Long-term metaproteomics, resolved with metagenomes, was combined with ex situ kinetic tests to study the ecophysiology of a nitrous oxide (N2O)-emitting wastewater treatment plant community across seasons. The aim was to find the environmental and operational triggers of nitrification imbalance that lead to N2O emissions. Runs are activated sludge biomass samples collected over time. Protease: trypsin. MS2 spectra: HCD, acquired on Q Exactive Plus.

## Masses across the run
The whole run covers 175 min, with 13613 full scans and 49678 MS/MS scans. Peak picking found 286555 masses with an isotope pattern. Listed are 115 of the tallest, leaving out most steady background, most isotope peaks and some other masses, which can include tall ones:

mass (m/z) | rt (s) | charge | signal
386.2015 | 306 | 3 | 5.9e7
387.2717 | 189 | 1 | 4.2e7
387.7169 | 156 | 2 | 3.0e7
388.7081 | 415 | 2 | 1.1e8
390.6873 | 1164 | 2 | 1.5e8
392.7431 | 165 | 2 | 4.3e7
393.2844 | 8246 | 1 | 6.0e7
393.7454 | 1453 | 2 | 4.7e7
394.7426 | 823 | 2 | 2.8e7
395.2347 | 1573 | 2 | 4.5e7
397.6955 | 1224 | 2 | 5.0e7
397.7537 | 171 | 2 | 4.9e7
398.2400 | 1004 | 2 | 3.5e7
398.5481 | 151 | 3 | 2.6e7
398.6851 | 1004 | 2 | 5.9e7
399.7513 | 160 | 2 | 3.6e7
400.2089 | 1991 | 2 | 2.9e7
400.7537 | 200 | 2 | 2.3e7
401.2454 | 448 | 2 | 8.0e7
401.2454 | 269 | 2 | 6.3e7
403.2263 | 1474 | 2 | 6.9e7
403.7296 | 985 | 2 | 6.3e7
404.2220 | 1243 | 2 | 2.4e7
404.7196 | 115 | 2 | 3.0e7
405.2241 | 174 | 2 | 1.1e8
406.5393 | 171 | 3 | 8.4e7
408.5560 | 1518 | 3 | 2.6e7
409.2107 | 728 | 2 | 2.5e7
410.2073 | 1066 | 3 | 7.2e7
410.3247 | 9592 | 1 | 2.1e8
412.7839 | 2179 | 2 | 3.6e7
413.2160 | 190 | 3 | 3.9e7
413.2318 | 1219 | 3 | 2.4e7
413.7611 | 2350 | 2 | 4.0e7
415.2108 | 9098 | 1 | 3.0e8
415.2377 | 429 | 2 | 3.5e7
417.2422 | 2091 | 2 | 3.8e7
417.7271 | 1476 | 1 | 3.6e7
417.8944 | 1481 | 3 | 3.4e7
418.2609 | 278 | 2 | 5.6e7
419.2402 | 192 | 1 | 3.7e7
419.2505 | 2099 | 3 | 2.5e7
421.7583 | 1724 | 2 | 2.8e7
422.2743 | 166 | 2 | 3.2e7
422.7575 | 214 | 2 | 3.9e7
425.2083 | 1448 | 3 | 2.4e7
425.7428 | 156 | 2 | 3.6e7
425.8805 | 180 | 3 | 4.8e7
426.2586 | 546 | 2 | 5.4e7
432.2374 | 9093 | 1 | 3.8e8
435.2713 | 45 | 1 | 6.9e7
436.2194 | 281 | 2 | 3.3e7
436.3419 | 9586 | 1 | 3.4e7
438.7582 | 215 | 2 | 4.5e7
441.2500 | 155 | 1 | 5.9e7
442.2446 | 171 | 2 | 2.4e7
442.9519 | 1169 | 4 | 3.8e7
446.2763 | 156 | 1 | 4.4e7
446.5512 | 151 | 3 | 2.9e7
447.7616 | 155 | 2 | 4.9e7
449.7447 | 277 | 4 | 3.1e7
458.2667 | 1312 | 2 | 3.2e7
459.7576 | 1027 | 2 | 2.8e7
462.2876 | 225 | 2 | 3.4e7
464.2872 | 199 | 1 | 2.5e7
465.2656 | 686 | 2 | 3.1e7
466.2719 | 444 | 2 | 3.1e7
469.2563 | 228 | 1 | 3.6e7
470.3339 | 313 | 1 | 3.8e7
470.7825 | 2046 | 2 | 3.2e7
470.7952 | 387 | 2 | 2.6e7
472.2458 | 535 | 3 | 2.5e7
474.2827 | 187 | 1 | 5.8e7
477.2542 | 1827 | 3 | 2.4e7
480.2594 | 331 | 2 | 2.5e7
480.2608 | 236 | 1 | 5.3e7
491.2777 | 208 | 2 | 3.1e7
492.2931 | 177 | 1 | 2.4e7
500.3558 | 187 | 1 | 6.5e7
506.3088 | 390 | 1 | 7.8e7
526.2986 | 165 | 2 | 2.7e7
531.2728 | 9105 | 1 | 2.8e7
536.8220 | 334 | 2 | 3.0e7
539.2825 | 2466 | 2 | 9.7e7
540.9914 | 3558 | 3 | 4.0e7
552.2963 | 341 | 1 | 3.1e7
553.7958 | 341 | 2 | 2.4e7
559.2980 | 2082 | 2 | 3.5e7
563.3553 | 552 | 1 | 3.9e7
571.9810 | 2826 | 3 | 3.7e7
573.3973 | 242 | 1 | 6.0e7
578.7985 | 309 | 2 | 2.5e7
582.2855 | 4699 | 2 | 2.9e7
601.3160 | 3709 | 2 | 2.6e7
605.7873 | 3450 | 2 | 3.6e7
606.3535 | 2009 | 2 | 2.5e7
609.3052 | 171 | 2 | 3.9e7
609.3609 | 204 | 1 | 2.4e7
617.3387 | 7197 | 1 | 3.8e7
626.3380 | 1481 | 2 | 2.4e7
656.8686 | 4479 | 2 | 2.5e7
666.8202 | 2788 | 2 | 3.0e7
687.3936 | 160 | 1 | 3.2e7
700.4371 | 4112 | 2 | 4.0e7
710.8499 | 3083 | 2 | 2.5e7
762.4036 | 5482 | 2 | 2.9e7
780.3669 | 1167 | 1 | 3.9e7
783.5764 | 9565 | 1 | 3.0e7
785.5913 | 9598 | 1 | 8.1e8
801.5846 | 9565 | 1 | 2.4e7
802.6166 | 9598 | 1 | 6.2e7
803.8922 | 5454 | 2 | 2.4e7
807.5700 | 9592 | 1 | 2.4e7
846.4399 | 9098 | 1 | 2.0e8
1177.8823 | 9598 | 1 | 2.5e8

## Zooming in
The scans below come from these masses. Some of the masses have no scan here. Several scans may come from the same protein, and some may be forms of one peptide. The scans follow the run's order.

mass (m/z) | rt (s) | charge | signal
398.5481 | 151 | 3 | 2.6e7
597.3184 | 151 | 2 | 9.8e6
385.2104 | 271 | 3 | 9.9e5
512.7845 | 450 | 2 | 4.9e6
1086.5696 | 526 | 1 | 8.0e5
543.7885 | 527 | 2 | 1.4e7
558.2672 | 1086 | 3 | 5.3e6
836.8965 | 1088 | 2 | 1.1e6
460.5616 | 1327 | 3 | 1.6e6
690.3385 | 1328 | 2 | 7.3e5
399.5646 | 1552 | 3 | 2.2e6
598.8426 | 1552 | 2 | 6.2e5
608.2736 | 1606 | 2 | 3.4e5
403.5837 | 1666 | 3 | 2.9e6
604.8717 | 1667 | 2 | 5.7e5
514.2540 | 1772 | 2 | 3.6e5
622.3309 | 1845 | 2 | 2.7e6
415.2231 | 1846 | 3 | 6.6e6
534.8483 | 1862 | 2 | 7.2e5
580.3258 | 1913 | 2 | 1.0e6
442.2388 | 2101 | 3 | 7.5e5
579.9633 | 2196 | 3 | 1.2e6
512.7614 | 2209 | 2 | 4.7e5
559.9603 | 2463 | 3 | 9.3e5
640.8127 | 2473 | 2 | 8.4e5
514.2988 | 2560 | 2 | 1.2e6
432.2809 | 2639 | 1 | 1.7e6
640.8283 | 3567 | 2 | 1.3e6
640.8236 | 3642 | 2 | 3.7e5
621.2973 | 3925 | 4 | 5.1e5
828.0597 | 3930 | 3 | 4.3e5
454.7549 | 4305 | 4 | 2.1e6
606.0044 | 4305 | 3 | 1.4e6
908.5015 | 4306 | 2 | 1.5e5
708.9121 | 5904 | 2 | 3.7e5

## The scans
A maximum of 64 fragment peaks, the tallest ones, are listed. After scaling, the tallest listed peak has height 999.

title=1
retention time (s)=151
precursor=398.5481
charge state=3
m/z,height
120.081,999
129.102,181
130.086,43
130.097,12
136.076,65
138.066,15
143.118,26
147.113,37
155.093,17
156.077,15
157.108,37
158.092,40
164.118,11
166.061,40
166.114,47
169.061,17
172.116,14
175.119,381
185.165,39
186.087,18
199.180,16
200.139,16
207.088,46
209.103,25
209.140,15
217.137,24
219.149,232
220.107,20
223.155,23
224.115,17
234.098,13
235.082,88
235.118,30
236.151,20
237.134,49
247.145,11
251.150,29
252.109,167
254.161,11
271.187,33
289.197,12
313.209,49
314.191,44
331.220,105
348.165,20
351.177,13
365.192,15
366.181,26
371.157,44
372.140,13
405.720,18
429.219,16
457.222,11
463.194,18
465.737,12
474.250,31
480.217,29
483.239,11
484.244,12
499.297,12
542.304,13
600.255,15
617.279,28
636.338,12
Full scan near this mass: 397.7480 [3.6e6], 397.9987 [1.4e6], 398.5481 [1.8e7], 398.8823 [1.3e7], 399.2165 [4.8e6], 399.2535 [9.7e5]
Top candidate: FVHNHLDRR - 85%; else another sequence or form - 15%
Annotation:
175.119: y1
331.220: y2
166.114: y2²⁺
405.720: y6²⁺
474.250: y7²⁺
247.145: b2
157.108: y1-H2O
158.092: y1-NH3
313.209: y2-H2O
314.191: y2-NH3
429.219: y3-NH3
542.304: y4-NH3
465.737: y7-NH3²⁺
366.181: b6-NH3²⁺
219.149: a2
209.140: internal VH-CO
223.155: internal HL-CO
224.115: internal HN-CO
237.134: internal VH
251.150: internal HL
252.109: internal HN
351.177: internal VHN
365.192: internal NHL
480.217: internal NHLD
120.081: Imm-F

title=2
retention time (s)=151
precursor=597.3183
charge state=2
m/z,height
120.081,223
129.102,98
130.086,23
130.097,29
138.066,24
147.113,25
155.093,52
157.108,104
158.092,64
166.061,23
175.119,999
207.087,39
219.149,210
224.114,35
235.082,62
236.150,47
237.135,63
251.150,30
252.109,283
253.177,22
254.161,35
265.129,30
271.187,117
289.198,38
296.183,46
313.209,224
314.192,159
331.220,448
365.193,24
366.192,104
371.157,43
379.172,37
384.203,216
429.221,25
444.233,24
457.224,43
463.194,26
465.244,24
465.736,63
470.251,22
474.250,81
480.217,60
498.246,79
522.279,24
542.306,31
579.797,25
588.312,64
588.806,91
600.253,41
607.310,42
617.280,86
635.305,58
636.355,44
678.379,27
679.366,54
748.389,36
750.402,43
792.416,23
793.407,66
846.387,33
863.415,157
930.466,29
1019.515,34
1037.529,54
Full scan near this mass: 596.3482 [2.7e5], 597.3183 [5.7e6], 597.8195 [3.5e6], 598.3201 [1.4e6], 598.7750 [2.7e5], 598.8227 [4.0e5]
The same neutral mass as scan 1, at another charge and at about the same time. Recurring here: scan 1's y1, y2 and y7²⁺.
Top candidate: FVHNHLDRR - 99%
Annotation:
175.119: y1
331.220: y2
474.250: y7²⁺
384.203: b3
498.246: b4
635.305: b5
748.389: b6
863.415: b7
1019.515: b8
157.108: y1-H2O
158.092: y1-NH3
313.209: y2-H2O
314.192: y2-NH3
429.221: y3-NH3
542.306: y4-NH3
678.379: y5-H2O
679.366: y5-NH3
792.416: y6-H2O
793.407: y6-NH3
930.466: y7-NH3
465.244: y7-H2O²⁺
465.736: y7-NH3²⁺
366.192: b3-H2O
846.387: b7-NH3
219.149: a2
470.251: a4
607.310: a5
588.312: precursor-H2O²⁺
588.806: precursor-NH3²⁺
224.114: internal HN-CO
237.135: internal VH
251.150: internal HL
252.109: internal HN
365.193: internal NHL
480.217: internal NHLD
522.279: internal HLDR
120.081: Imm-F

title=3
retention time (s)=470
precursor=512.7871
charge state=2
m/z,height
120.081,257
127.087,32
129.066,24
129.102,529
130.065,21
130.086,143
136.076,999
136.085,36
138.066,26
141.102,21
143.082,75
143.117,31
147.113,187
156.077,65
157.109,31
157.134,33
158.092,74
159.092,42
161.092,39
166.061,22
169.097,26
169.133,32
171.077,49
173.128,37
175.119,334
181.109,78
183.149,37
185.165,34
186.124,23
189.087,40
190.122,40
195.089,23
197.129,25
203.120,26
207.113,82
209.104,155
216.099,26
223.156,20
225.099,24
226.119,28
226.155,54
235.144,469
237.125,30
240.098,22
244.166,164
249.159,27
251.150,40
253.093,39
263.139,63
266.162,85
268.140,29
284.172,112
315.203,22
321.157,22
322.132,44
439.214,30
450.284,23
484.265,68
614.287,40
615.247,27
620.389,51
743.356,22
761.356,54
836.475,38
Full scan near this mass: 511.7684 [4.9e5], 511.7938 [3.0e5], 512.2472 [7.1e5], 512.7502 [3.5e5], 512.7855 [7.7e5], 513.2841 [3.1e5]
Top candidate: HAMVIASAPK - 90%
Annotation:
147.113: y1
244.166: y2
315.203: y3
209.104: b2
439.214: b4
129.102: y1-H2O
130.086: y1-NH3
226.155: y2-H2O
322.132: b3-H2O
181.109: a2

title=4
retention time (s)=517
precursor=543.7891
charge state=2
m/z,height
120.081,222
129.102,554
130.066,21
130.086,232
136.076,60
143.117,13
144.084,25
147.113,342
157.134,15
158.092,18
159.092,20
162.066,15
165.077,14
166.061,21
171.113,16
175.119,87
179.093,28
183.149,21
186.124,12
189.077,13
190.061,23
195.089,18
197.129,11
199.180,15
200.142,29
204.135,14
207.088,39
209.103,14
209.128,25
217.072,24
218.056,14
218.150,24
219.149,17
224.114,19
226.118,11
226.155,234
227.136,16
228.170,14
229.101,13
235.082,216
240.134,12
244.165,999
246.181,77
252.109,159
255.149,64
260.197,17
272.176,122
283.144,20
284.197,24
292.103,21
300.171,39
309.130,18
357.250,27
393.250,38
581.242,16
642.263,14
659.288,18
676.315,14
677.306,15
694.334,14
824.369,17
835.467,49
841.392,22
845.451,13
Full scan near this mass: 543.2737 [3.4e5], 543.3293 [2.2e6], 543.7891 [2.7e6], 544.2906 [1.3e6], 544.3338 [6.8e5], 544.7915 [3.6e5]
Top candidate: NHGANSLFVK - 99%
Annotation:
147.113: y1
246.181: y2
393.250: y3
835.467: y8
252.109: b2
309.130: b3
581.242: b6
841.392: b8
129.102: y1-H2O
130.086: y1-NH3
228.170: y2-H2O
235.082: b2-NH3
292.103: b3-NH3
676.315: b7-H2O
677.306: b7-NH3
824.369: b8-NH3
224.114: a2
120.081: Imm-F

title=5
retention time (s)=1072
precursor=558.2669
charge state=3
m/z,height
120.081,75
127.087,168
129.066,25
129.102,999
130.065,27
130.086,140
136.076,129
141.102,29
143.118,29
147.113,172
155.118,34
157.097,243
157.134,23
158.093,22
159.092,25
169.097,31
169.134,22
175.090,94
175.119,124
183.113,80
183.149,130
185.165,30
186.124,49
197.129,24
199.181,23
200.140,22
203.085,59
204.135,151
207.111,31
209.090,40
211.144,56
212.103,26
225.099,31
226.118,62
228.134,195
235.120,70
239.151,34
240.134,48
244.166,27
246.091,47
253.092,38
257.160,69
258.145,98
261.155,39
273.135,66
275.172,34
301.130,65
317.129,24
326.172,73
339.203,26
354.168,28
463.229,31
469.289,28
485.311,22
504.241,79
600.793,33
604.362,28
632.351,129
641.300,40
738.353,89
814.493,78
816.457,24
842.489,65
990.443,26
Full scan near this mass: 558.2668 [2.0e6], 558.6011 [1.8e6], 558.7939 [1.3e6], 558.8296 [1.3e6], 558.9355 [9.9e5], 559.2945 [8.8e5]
Top candidate: GVAMNPIDHPHGGGEGK - 99%
Annotation:
147.113: y1
204.135: y2
504.241: y6
641.300: y7
738.353: y8
990.443: y10
600.793: y12²⁺
157.097: b2
228.134: b3
130.086: y1-NH3
186.124: y2-H2O
129.102: a2
200.140: a3
175.090: internal AM-CO
183.149: internal PI-CO
203.085: internal AM
211.144: internal PI
212.103: internal NP
225.099: internal DH-CO
235.120: internal HP
246.091: internal MN
253.092: internal DH
317.129: internal AMN
326.172: internal PID
463.229: internal PIDH

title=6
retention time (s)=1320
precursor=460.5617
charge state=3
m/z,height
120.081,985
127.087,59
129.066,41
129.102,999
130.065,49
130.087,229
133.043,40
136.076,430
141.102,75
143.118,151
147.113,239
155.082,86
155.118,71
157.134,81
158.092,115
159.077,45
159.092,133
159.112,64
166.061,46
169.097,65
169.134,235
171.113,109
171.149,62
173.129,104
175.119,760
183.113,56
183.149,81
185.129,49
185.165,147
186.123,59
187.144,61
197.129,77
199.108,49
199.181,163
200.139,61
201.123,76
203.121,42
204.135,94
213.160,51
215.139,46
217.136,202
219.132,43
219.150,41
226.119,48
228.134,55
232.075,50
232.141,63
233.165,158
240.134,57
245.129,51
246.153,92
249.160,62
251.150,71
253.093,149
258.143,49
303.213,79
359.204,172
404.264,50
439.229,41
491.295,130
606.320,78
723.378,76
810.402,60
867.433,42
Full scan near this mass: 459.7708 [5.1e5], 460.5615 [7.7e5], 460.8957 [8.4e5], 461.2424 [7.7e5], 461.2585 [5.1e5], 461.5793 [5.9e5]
Top candidate: FLHDGGFDSTKR - 99%
Annotation:
175.119: y1
303.213: y2
404.264: y3
491.295: y4
246.153: y4²⁺
606.320: y5
810.402: y7
867.433: y8
158.092: y1-NH3
233.165: a2
120.081: Imm-F

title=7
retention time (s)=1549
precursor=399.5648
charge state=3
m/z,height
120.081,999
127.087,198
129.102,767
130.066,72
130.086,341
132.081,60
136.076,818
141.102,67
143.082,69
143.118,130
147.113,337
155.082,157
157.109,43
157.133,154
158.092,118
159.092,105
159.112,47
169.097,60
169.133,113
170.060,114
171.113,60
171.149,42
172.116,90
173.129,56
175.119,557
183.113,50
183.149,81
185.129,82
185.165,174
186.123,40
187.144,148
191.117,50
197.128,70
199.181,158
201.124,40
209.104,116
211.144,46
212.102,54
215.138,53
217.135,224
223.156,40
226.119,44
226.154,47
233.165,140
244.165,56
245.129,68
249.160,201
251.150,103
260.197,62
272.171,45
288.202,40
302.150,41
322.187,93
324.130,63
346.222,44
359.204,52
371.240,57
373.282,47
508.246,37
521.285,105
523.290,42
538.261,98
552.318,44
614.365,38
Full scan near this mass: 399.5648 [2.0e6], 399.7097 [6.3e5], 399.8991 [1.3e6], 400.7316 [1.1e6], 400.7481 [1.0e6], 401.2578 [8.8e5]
Top candidate: KGPFADAHLIK - 90%
Annotation:
147.113: y1
260.197: y2
373.282: y3
187.144: y3²⁺
186.123: b2
129.102: y1-H2O
130.086: y1-NH3
169.097: b2-NH3
302.150: internal GPF
322.187: internal AHL
324.130: internal DAH
120.081: Imm-F

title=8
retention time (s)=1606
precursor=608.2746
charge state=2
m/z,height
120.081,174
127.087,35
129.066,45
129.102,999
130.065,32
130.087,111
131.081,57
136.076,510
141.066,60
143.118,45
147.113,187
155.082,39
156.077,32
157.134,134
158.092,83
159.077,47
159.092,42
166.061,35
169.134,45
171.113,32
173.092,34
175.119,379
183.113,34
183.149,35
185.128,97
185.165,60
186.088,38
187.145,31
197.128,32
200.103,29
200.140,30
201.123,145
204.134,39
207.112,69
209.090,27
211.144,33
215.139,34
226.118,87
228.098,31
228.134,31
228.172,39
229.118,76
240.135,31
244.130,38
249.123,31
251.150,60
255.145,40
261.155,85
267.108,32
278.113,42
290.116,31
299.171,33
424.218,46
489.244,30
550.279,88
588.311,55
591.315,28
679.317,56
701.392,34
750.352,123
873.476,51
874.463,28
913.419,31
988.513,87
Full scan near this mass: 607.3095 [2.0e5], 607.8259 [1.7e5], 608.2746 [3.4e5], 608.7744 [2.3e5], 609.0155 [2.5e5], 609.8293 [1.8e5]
Top candidate: GTSGYAEFNNR - 99%
Annotation:
175.119: y1
550.279: y4
679.317: y5
750.352: y6
913.419: y7
159.077: b2
158.092: y1-NH3
141.066: b2-H2O
228.098: b3-H2O
131.081: a2
120.081: Imm-F
136.076: Imm-Y

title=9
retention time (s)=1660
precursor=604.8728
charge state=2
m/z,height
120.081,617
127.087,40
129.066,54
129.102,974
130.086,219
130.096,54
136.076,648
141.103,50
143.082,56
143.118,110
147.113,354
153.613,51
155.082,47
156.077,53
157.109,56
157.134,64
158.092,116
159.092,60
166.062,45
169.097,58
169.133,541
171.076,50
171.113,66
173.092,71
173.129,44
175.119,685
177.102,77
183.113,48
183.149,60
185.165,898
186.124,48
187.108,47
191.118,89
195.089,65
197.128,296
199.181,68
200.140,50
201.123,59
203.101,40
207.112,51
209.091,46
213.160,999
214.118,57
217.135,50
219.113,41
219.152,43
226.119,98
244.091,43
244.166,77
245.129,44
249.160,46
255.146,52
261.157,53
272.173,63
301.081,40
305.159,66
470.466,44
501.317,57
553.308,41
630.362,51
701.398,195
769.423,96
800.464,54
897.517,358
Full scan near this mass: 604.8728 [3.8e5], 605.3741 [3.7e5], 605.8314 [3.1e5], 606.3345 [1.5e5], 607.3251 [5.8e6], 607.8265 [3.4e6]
Top candidate: LVVPVAERPTK - 99%
Annotation:
147.113: y1
501.317: y4
630.362: y5
701.398: y6
800.464: y7
897.517: y8
213.160: b2
129.102: y1-H2O
130.086: y1-NH3
185.165: a2
553.308: internal PVAER

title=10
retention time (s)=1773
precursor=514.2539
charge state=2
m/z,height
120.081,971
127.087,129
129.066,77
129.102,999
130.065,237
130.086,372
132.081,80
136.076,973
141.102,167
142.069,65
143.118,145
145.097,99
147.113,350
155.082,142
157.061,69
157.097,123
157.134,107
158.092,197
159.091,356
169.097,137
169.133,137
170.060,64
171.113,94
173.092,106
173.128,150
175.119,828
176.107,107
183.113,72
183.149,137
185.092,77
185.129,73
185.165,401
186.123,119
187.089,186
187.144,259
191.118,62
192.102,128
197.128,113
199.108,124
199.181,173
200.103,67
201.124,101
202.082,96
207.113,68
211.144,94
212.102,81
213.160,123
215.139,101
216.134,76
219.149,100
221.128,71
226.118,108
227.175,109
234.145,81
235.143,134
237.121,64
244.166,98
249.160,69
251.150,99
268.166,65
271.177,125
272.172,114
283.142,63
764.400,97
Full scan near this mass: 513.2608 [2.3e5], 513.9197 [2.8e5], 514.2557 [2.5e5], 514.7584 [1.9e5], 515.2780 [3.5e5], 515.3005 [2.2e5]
Top candidate: not identified

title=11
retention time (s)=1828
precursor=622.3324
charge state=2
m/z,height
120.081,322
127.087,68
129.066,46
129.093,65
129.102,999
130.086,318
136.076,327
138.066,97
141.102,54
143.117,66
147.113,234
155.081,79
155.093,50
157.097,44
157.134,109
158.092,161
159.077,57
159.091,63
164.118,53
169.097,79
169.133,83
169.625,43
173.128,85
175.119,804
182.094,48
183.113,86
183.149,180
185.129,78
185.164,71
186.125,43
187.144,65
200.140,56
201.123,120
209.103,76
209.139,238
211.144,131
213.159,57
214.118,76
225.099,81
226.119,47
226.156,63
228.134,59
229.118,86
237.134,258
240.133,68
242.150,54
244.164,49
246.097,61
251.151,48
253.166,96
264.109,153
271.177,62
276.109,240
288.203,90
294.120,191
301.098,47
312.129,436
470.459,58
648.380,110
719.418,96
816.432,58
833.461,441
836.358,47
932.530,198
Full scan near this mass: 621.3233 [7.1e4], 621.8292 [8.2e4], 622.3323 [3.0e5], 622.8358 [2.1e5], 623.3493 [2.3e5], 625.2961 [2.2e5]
Top candidate: SSHVNAGGFVLR - 99%
Annotation:
175.119: y1
288.203: y2
648.380: y6
719.418: y7
833.461: y8
932.530: y9
312.129: b3
158.092: y1-NH3
271.177: y2-NH3
816.432: y8-NH3
294.120: b3-H2O
120.081: Imm-F

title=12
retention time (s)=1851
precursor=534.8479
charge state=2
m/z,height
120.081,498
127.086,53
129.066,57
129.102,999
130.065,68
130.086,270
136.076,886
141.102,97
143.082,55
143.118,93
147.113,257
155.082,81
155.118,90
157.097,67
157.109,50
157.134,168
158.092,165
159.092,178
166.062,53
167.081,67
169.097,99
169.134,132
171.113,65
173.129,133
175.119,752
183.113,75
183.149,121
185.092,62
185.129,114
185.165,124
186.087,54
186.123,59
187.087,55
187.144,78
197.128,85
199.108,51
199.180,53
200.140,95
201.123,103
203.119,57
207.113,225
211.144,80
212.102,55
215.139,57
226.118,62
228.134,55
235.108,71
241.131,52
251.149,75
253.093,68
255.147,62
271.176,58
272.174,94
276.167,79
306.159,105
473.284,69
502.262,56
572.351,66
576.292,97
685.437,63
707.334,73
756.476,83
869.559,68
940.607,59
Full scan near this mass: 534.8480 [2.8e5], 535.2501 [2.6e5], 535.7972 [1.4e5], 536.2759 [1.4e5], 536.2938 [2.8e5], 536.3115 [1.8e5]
Top candidate: KAIALVLAGGR - 99%
Annotation:
175.119: y1
473.284: y5
572.351: y6
685.437: y7
756.476: y8
869.559: y9
200.140: b2
157.109: y1-H2O
158.092: y1-NH3
183.113: b2-NH3

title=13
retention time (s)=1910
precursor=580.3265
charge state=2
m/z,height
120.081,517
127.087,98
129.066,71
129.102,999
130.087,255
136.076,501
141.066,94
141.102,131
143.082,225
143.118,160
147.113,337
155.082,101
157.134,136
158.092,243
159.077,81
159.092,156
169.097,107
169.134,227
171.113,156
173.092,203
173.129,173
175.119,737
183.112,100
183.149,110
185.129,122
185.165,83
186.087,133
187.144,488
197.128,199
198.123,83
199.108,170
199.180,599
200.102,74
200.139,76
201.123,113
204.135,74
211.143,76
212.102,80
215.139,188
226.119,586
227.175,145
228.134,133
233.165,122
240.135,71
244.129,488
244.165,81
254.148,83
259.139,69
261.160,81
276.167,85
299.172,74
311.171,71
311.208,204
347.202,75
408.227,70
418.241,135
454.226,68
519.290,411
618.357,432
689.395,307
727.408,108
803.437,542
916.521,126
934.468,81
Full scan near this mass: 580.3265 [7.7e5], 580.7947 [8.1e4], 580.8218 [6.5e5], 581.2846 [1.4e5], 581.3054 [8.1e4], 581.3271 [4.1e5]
Top candidate: AATLNAVTAATR - 99%
Annotation:
175.119: y1
276.167: y2
347.202: y3
418.241: y4
519.290: y5
618.357: y6
689.395: y7
803.437: y8
916.521: y9
143.082: b2
244.129: b3
158.092: y1-NH3
259.139: y2-NH3
226.119: b3-H2O
454.226: b5-NH3
299.172: internal LNA

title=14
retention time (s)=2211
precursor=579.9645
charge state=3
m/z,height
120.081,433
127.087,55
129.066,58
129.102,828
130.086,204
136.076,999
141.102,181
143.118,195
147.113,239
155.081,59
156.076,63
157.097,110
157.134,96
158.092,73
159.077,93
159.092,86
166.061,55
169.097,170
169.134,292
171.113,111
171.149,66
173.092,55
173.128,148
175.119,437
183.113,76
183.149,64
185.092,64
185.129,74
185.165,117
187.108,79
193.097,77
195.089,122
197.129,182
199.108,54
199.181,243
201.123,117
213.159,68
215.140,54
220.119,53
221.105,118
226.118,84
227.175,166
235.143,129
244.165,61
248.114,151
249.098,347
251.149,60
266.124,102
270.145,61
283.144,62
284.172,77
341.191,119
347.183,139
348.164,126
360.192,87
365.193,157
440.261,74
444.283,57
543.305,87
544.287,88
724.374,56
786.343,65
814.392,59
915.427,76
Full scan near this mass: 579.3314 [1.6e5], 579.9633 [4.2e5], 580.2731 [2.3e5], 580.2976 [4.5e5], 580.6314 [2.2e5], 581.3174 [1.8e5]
Top candidate: QHVPVYVTENMVGHK - 99%
Annotation:
147.113: y1
284.172: y2
341.191: y3
440.261: y4
814.392: y7
915.427: y8
266.124: b2
365.193: b3
724.374: b6
129.102: y1-H2O
130.086: y1-NH3
248.114: b2-H2O
249.098: b2-NH3
347.183: b3-H2O
348.164: b3-NH3
543.305: b5-H2O
544.287: b5-NH3
360.192: internal PVY
136.076: Imm-Y

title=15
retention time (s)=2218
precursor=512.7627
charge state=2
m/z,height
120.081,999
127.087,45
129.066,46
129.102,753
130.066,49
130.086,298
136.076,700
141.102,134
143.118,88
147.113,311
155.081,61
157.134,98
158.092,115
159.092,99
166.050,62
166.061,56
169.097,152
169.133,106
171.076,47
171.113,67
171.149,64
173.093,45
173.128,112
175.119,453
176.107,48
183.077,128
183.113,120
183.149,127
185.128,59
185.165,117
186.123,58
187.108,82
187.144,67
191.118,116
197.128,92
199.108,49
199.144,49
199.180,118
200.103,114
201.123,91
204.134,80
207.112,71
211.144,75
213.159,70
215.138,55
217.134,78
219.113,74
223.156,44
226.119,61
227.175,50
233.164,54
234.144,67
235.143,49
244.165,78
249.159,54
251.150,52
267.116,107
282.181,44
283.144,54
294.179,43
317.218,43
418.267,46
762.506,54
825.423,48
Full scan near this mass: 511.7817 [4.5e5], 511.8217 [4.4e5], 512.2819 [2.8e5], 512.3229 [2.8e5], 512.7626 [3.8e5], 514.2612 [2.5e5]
Top candidate: AQMFETGIK - 90%
Annotation:
147.113: y1
317.218: y3
418.267: y4
825.423: y7
200.103: b2
129.102: y1-H2O
130.086: y1-NH3
201.123: y4-NH3²⁺
183.077: b2-NH3
120.081: Imm-F

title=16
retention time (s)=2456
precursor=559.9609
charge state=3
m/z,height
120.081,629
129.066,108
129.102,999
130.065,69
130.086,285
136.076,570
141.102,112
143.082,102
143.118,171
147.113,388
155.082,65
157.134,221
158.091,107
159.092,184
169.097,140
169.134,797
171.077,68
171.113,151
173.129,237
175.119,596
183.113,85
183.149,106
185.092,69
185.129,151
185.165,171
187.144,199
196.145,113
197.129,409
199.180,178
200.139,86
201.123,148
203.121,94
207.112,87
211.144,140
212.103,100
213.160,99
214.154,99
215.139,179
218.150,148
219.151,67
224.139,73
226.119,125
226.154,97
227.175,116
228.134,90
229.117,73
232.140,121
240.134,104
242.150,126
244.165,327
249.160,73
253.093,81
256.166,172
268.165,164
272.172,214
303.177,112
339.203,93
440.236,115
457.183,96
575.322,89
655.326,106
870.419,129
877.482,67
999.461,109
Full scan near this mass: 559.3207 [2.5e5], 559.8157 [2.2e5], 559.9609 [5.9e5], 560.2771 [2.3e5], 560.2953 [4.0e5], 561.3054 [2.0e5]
Top candidate: GAPVAALVESQSQHAGR - 90%
Annotation:
175.119: y1
232.140: y2
303.177: y3
440.236: y4
655.326: y6
870.419: y8
999.461: y9
129.066: b2
226.119: b3
158.091: y1-NH3
877.482: b10-H2O

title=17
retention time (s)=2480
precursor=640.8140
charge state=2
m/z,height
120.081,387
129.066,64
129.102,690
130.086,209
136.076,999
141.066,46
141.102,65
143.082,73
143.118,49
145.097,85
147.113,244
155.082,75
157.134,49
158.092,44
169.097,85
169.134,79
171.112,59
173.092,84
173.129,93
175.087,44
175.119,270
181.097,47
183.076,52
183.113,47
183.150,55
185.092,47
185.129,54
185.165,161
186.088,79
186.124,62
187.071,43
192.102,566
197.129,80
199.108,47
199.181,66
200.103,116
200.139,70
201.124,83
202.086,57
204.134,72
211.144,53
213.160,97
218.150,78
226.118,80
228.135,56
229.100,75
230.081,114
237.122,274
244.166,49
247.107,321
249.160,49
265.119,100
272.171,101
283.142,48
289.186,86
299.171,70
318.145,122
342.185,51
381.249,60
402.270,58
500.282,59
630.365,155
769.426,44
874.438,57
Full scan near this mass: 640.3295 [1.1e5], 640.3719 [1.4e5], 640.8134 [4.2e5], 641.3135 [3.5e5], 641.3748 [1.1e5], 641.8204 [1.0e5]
Top candidate: YTAADEPMLAAK - 99%
Annotation:
147.113: y1
218.150: y2
289.186: y3
402.270: y4
630.365: y6
874.438: y8
265.119: b2
129.102: y1-H2O
130.086: y1-NH3
200.139: y2-H2O
201.124: y2-NH3
247.107: b2-H2O
318.145: b3-H2O
237.122: a2
342.185: internal PML
136.076: Imm-Y

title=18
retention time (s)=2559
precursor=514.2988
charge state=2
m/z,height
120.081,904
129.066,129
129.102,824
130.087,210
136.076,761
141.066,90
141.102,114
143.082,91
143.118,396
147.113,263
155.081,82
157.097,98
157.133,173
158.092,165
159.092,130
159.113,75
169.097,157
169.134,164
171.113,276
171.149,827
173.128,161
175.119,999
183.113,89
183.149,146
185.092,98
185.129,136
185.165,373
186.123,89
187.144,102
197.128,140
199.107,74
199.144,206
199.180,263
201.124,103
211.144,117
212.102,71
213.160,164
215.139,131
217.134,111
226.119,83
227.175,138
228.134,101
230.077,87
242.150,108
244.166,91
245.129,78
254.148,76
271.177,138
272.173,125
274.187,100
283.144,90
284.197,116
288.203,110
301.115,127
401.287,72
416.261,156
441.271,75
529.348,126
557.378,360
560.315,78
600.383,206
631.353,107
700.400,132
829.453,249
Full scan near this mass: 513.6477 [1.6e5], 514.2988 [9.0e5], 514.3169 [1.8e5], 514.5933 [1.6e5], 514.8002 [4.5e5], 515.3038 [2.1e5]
Top candidate: VVNDALGALR - 99%
Annotation:
175.119: y1
288.203: y2
416.261: y4
529.348: y5
600.383: y6
829.453: y8
199.144: b2
158.092: y1-NH3
271.177: y2-NH3
171.149: a2
242.150: internal ALG
301.115: internal NDA

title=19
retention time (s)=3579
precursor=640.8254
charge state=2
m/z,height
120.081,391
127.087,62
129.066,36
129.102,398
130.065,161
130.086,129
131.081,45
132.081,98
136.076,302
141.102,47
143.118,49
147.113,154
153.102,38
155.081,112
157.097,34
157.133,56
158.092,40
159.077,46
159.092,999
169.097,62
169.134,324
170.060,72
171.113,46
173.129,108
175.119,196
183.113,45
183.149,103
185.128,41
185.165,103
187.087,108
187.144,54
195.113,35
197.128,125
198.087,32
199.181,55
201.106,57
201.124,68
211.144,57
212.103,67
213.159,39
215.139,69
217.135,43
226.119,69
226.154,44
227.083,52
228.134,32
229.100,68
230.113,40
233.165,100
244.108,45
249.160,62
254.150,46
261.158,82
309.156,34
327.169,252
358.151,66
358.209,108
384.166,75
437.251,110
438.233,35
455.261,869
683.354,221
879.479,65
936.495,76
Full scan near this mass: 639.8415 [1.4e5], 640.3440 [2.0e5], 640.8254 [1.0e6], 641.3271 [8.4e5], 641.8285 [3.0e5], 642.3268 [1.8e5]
Top candidate: GTWGPVPMPPNK - 99%
Annotation:
147.113: y1
261.158: y2
358.209: y3
455.261: y4
683.354: y6
879.479: y8
936.495: y9
159.077: b2
129.102: y1-H2O
130.086: y1-NH3
437.251: y4-H2O
438.233: y4-NH3
384.166: b4-H2O
131.081: a2
254.150: internal GPV
309.156: internal PPN
159.092: Imm-W

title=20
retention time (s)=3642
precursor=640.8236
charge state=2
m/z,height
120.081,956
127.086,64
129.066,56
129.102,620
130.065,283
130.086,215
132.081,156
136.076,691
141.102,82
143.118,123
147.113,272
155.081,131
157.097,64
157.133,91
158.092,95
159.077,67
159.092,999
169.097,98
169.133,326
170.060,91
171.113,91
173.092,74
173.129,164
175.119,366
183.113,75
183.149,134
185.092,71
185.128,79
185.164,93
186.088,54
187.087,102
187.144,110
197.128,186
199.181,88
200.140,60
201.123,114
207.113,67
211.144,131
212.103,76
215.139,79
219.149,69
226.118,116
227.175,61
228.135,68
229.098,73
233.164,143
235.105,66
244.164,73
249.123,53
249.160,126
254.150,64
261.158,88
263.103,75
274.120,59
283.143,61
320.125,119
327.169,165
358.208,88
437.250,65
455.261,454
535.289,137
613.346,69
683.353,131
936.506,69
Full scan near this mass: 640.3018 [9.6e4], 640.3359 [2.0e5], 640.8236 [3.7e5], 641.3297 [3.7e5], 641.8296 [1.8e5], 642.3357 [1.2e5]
Same precursor as scan 19. The peaks in common include scan 19's b2, y1, y2, y3, y4, y6 and y9.
Top candidate: GTWGPVPMPPNK - 90%
Annotation:
147.113: y1
261.158: y2
358.208: y3
455.261: y4
683.353: y6
936.506: y9
159.077: b2
129.102: y1-H2O
130.086: y1-NH3
437.250: y4-H2O
254.150: internal GPV
159.092: Imm-W

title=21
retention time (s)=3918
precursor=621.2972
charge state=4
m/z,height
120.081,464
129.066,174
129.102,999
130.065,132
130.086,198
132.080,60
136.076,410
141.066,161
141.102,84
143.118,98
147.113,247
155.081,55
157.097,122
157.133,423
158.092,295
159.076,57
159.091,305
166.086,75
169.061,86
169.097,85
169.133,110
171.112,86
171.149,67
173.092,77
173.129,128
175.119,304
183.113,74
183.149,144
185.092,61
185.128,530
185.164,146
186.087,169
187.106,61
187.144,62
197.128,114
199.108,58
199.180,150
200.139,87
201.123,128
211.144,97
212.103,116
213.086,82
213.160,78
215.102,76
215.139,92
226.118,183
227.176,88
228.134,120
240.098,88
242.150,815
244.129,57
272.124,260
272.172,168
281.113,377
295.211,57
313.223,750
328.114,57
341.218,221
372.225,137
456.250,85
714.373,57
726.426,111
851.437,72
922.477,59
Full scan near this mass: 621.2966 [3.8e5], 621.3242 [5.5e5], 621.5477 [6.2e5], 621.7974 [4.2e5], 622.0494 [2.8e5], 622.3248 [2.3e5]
Top candidate: NAEQPDDKYDWVVAHDLNPQK - 90%
Annotation:
147.113: y1
372.225: y3
714.373: y6
851.437: y7
922.477: y8
186.087: b2
129.102: y1-H2O
130.086: y1-NH3
169.061: b2-NH3
158.092: a2
136.076: Imm-Y
159.091: Imm-W

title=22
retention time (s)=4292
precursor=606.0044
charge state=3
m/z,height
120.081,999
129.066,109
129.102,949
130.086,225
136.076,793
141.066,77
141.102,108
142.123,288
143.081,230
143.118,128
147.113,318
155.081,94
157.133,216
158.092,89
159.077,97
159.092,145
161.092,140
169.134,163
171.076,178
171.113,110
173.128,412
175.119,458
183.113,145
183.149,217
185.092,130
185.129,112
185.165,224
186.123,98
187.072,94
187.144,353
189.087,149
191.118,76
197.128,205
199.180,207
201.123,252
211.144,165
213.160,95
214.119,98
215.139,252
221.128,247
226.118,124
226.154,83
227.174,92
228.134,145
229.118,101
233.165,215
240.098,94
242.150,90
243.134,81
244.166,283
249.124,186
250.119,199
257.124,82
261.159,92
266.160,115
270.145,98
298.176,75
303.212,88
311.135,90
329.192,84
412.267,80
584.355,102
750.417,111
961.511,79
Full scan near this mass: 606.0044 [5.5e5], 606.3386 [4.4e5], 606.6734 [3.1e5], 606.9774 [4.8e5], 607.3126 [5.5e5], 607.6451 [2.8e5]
Top candidate: ITTVQQAIDYVTAHKK - 90%
Annotation:
147.113: y1
412.267: y3
584.355: y5
961.511: y8
215.139: b2
129.102: y1-H2O
130.086: y1-NH3
197.128: b2-H2O
298.176: b3-H2O
187.144: a2
136.076: Imm-Y

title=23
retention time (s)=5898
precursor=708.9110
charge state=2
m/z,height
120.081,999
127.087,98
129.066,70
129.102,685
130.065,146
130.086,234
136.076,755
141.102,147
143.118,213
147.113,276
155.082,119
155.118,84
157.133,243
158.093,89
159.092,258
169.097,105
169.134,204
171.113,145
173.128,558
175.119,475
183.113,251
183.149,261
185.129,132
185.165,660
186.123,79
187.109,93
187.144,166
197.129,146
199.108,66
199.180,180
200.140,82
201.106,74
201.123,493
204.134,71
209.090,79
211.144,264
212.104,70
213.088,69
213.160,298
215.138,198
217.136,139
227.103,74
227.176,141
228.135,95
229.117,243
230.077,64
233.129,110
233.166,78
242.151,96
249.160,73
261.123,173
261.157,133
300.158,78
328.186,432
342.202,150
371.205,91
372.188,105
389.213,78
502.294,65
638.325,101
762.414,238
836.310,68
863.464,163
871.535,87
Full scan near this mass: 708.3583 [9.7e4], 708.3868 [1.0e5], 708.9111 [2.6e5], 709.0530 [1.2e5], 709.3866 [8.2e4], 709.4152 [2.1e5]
Top candidate: VLDLLTPYLQGGK - 99%
Annotation:
147.113: y1
204.134: y2
261.157: y3
389.213: y4
502.294: y5
762.414: y7
863.464: y8
213.160: b2
328.186: b3
129.102: y1-H2O
130.086: y1-NH3
186.123: y2-H2O
187.109: y2-NH3
371.205: y4-H2O
372.188: y4-NH3
185.165: a2
342.202: internal LDL
136.076: Imm-Y

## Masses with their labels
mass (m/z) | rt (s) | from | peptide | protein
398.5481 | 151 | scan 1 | FVHNHLDRR | glgC
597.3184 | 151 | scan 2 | FVHNHLDRR | glgC
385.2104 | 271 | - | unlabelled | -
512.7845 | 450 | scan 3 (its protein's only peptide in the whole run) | HAMVIASAPK | metXS (rests on one peptide)
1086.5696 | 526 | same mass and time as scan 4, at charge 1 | NHGANSLFVK | C-type cytochrome (A0ABX1TWZ3)
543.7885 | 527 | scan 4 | NHGANSLFVK | C-type cytochrome (A0ABX1TWZ3)
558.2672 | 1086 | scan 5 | GVAMNPIDHPHGGGEGK | a variant or close relative of rplB
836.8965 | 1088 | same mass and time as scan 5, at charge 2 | GVAMNPIDHPHGGGEGK | a variant or close relative of rplB
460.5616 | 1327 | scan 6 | FLHDGGFDSTKR | C-type cytochrome (A0ABX1TWZ3)
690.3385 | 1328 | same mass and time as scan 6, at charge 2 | FLHDGGFDSTKR | C-type cytochrome (A0ABX1TWZ3)
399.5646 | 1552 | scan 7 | KGPFADAHLIK | rpsS
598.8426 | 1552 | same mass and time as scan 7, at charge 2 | KGPFADAHLIK | rpsS
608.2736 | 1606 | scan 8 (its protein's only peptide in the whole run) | GTSGYAEFNNR | Calcium:proton antiporter (A0A6A7RVB5) (rests on one peptide)
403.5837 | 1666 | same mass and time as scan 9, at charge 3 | LVVPVAERPTK | C-type cytochrome (A0ABX1TWZ3)
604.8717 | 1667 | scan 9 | LVVPVAERPTK | C-type cytochrome (A0ABX1TWZ3)
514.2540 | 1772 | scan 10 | unlabelled | -
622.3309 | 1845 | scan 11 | SSHVNAGGFVLR | ansB
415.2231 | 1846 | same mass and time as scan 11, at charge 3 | SSHVNAGGFVLR | ansB
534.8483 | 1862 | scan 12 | KAIALVLAGGR | glgC
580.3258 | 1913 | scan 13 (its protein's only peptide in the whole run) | AATLNAVTAATR | Electron transfer flavoprotein subunit alpha/FixB family protein (A0ABX1U062) (rests on one peptide)
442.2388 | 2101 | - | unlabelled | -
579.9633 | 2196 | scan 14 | QHVPVYVTENMVGHK | rpsS
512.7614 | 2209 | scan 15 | AQMFETGIK | atpD
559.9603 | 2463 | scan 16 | GAPVAALVESQSQHAGR | rplB
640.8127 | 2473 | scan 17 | YTAADEPMLAAK | Cytochrome C (A0A6A7RV72)
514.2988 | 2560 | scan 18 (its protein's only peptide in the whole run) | VVNDALGALR | aspS (rests on one peptide)
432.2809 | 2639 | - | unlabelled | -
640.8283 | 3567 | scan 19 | GTWGPVPMPPNK | Cytochrome C (A0A6A7RV72)
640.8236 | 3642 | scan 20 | GTWGPVPMPPNK | Cytochrome C (A0A6A7RV72)
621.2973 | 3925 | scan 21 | NAEQPDDKYDWVVAHDLNPQK | ansB
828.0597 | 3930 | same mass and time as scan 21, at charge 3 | NAEQPDDKYDWVVAHDLNPQK | ansB
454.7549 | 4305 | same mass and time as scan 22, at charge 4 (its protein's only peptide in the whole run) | ITTVQQAIDYVTAHKK | acpP (rests on one peptide)
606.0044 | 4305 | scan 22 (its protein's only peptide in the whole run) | ITTVQQAIDYVTAHKK | acpP (rests on one peptide)
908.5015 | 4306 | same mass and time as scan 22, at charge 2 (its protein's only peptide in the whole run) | ITTVQQAIDYVTAHKK | acpP (rests on one peptide)
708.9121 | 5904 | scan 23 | VLDLLTPYLQGGK | atpD

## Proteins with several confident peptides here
- Scans 1, 2 and 12: 2 peptides of Glucose-1-phosphate adenylyltransferase (glgC, A0A5S4ELE1, Candidatus Accumulibacter). These scans cover residues 12-22 and 315-323 of its 422 residues.
- Scans 4, 6 and 9: 3 peptides of C-type cytochrome (E4Q23_14145, A0ABX1TWZ3, Candidatus Accumulibacter). These scans cover residues 136-146, 330-341 and 423-432 of its 554 residues.
- Scans 5 and 16: 2 peptides of Large ribosomal subunit protein uL2 (rplB, A0A6A7RWM5, Candidatus Accumulibacter) or of its close relatives.
- Scans 7 and 14: 2 peptides of Small ribosomal subunit protein uS19 (rpsS, A0A5S4EL55, Candidatus Accumulibacter). These scans cover residues 7-17 and 56-70 of its 91 residues.
- Scans 11 and 21: 2 peptides of Glutaminase-asparaginase (ansB, A0A080M132, Candidatus Accumulibacter). These scans cover residues 299-331 of its 356 residues.
- Scans 15 and 23: 2 peptides of ATP synthase subunit beta (atpD, R4YVN3, Candidatus Neomicrothrix). These scans cover residues 143-164 of its 491 residues.
- Scans 17, 19 and 20: 2 peptides of Cytochrome C (CRU78_12795, A0A6A7RV72, Candidatus Accumulibacter). These scans cover residues 56-67 and 74-85 of its 102 residues.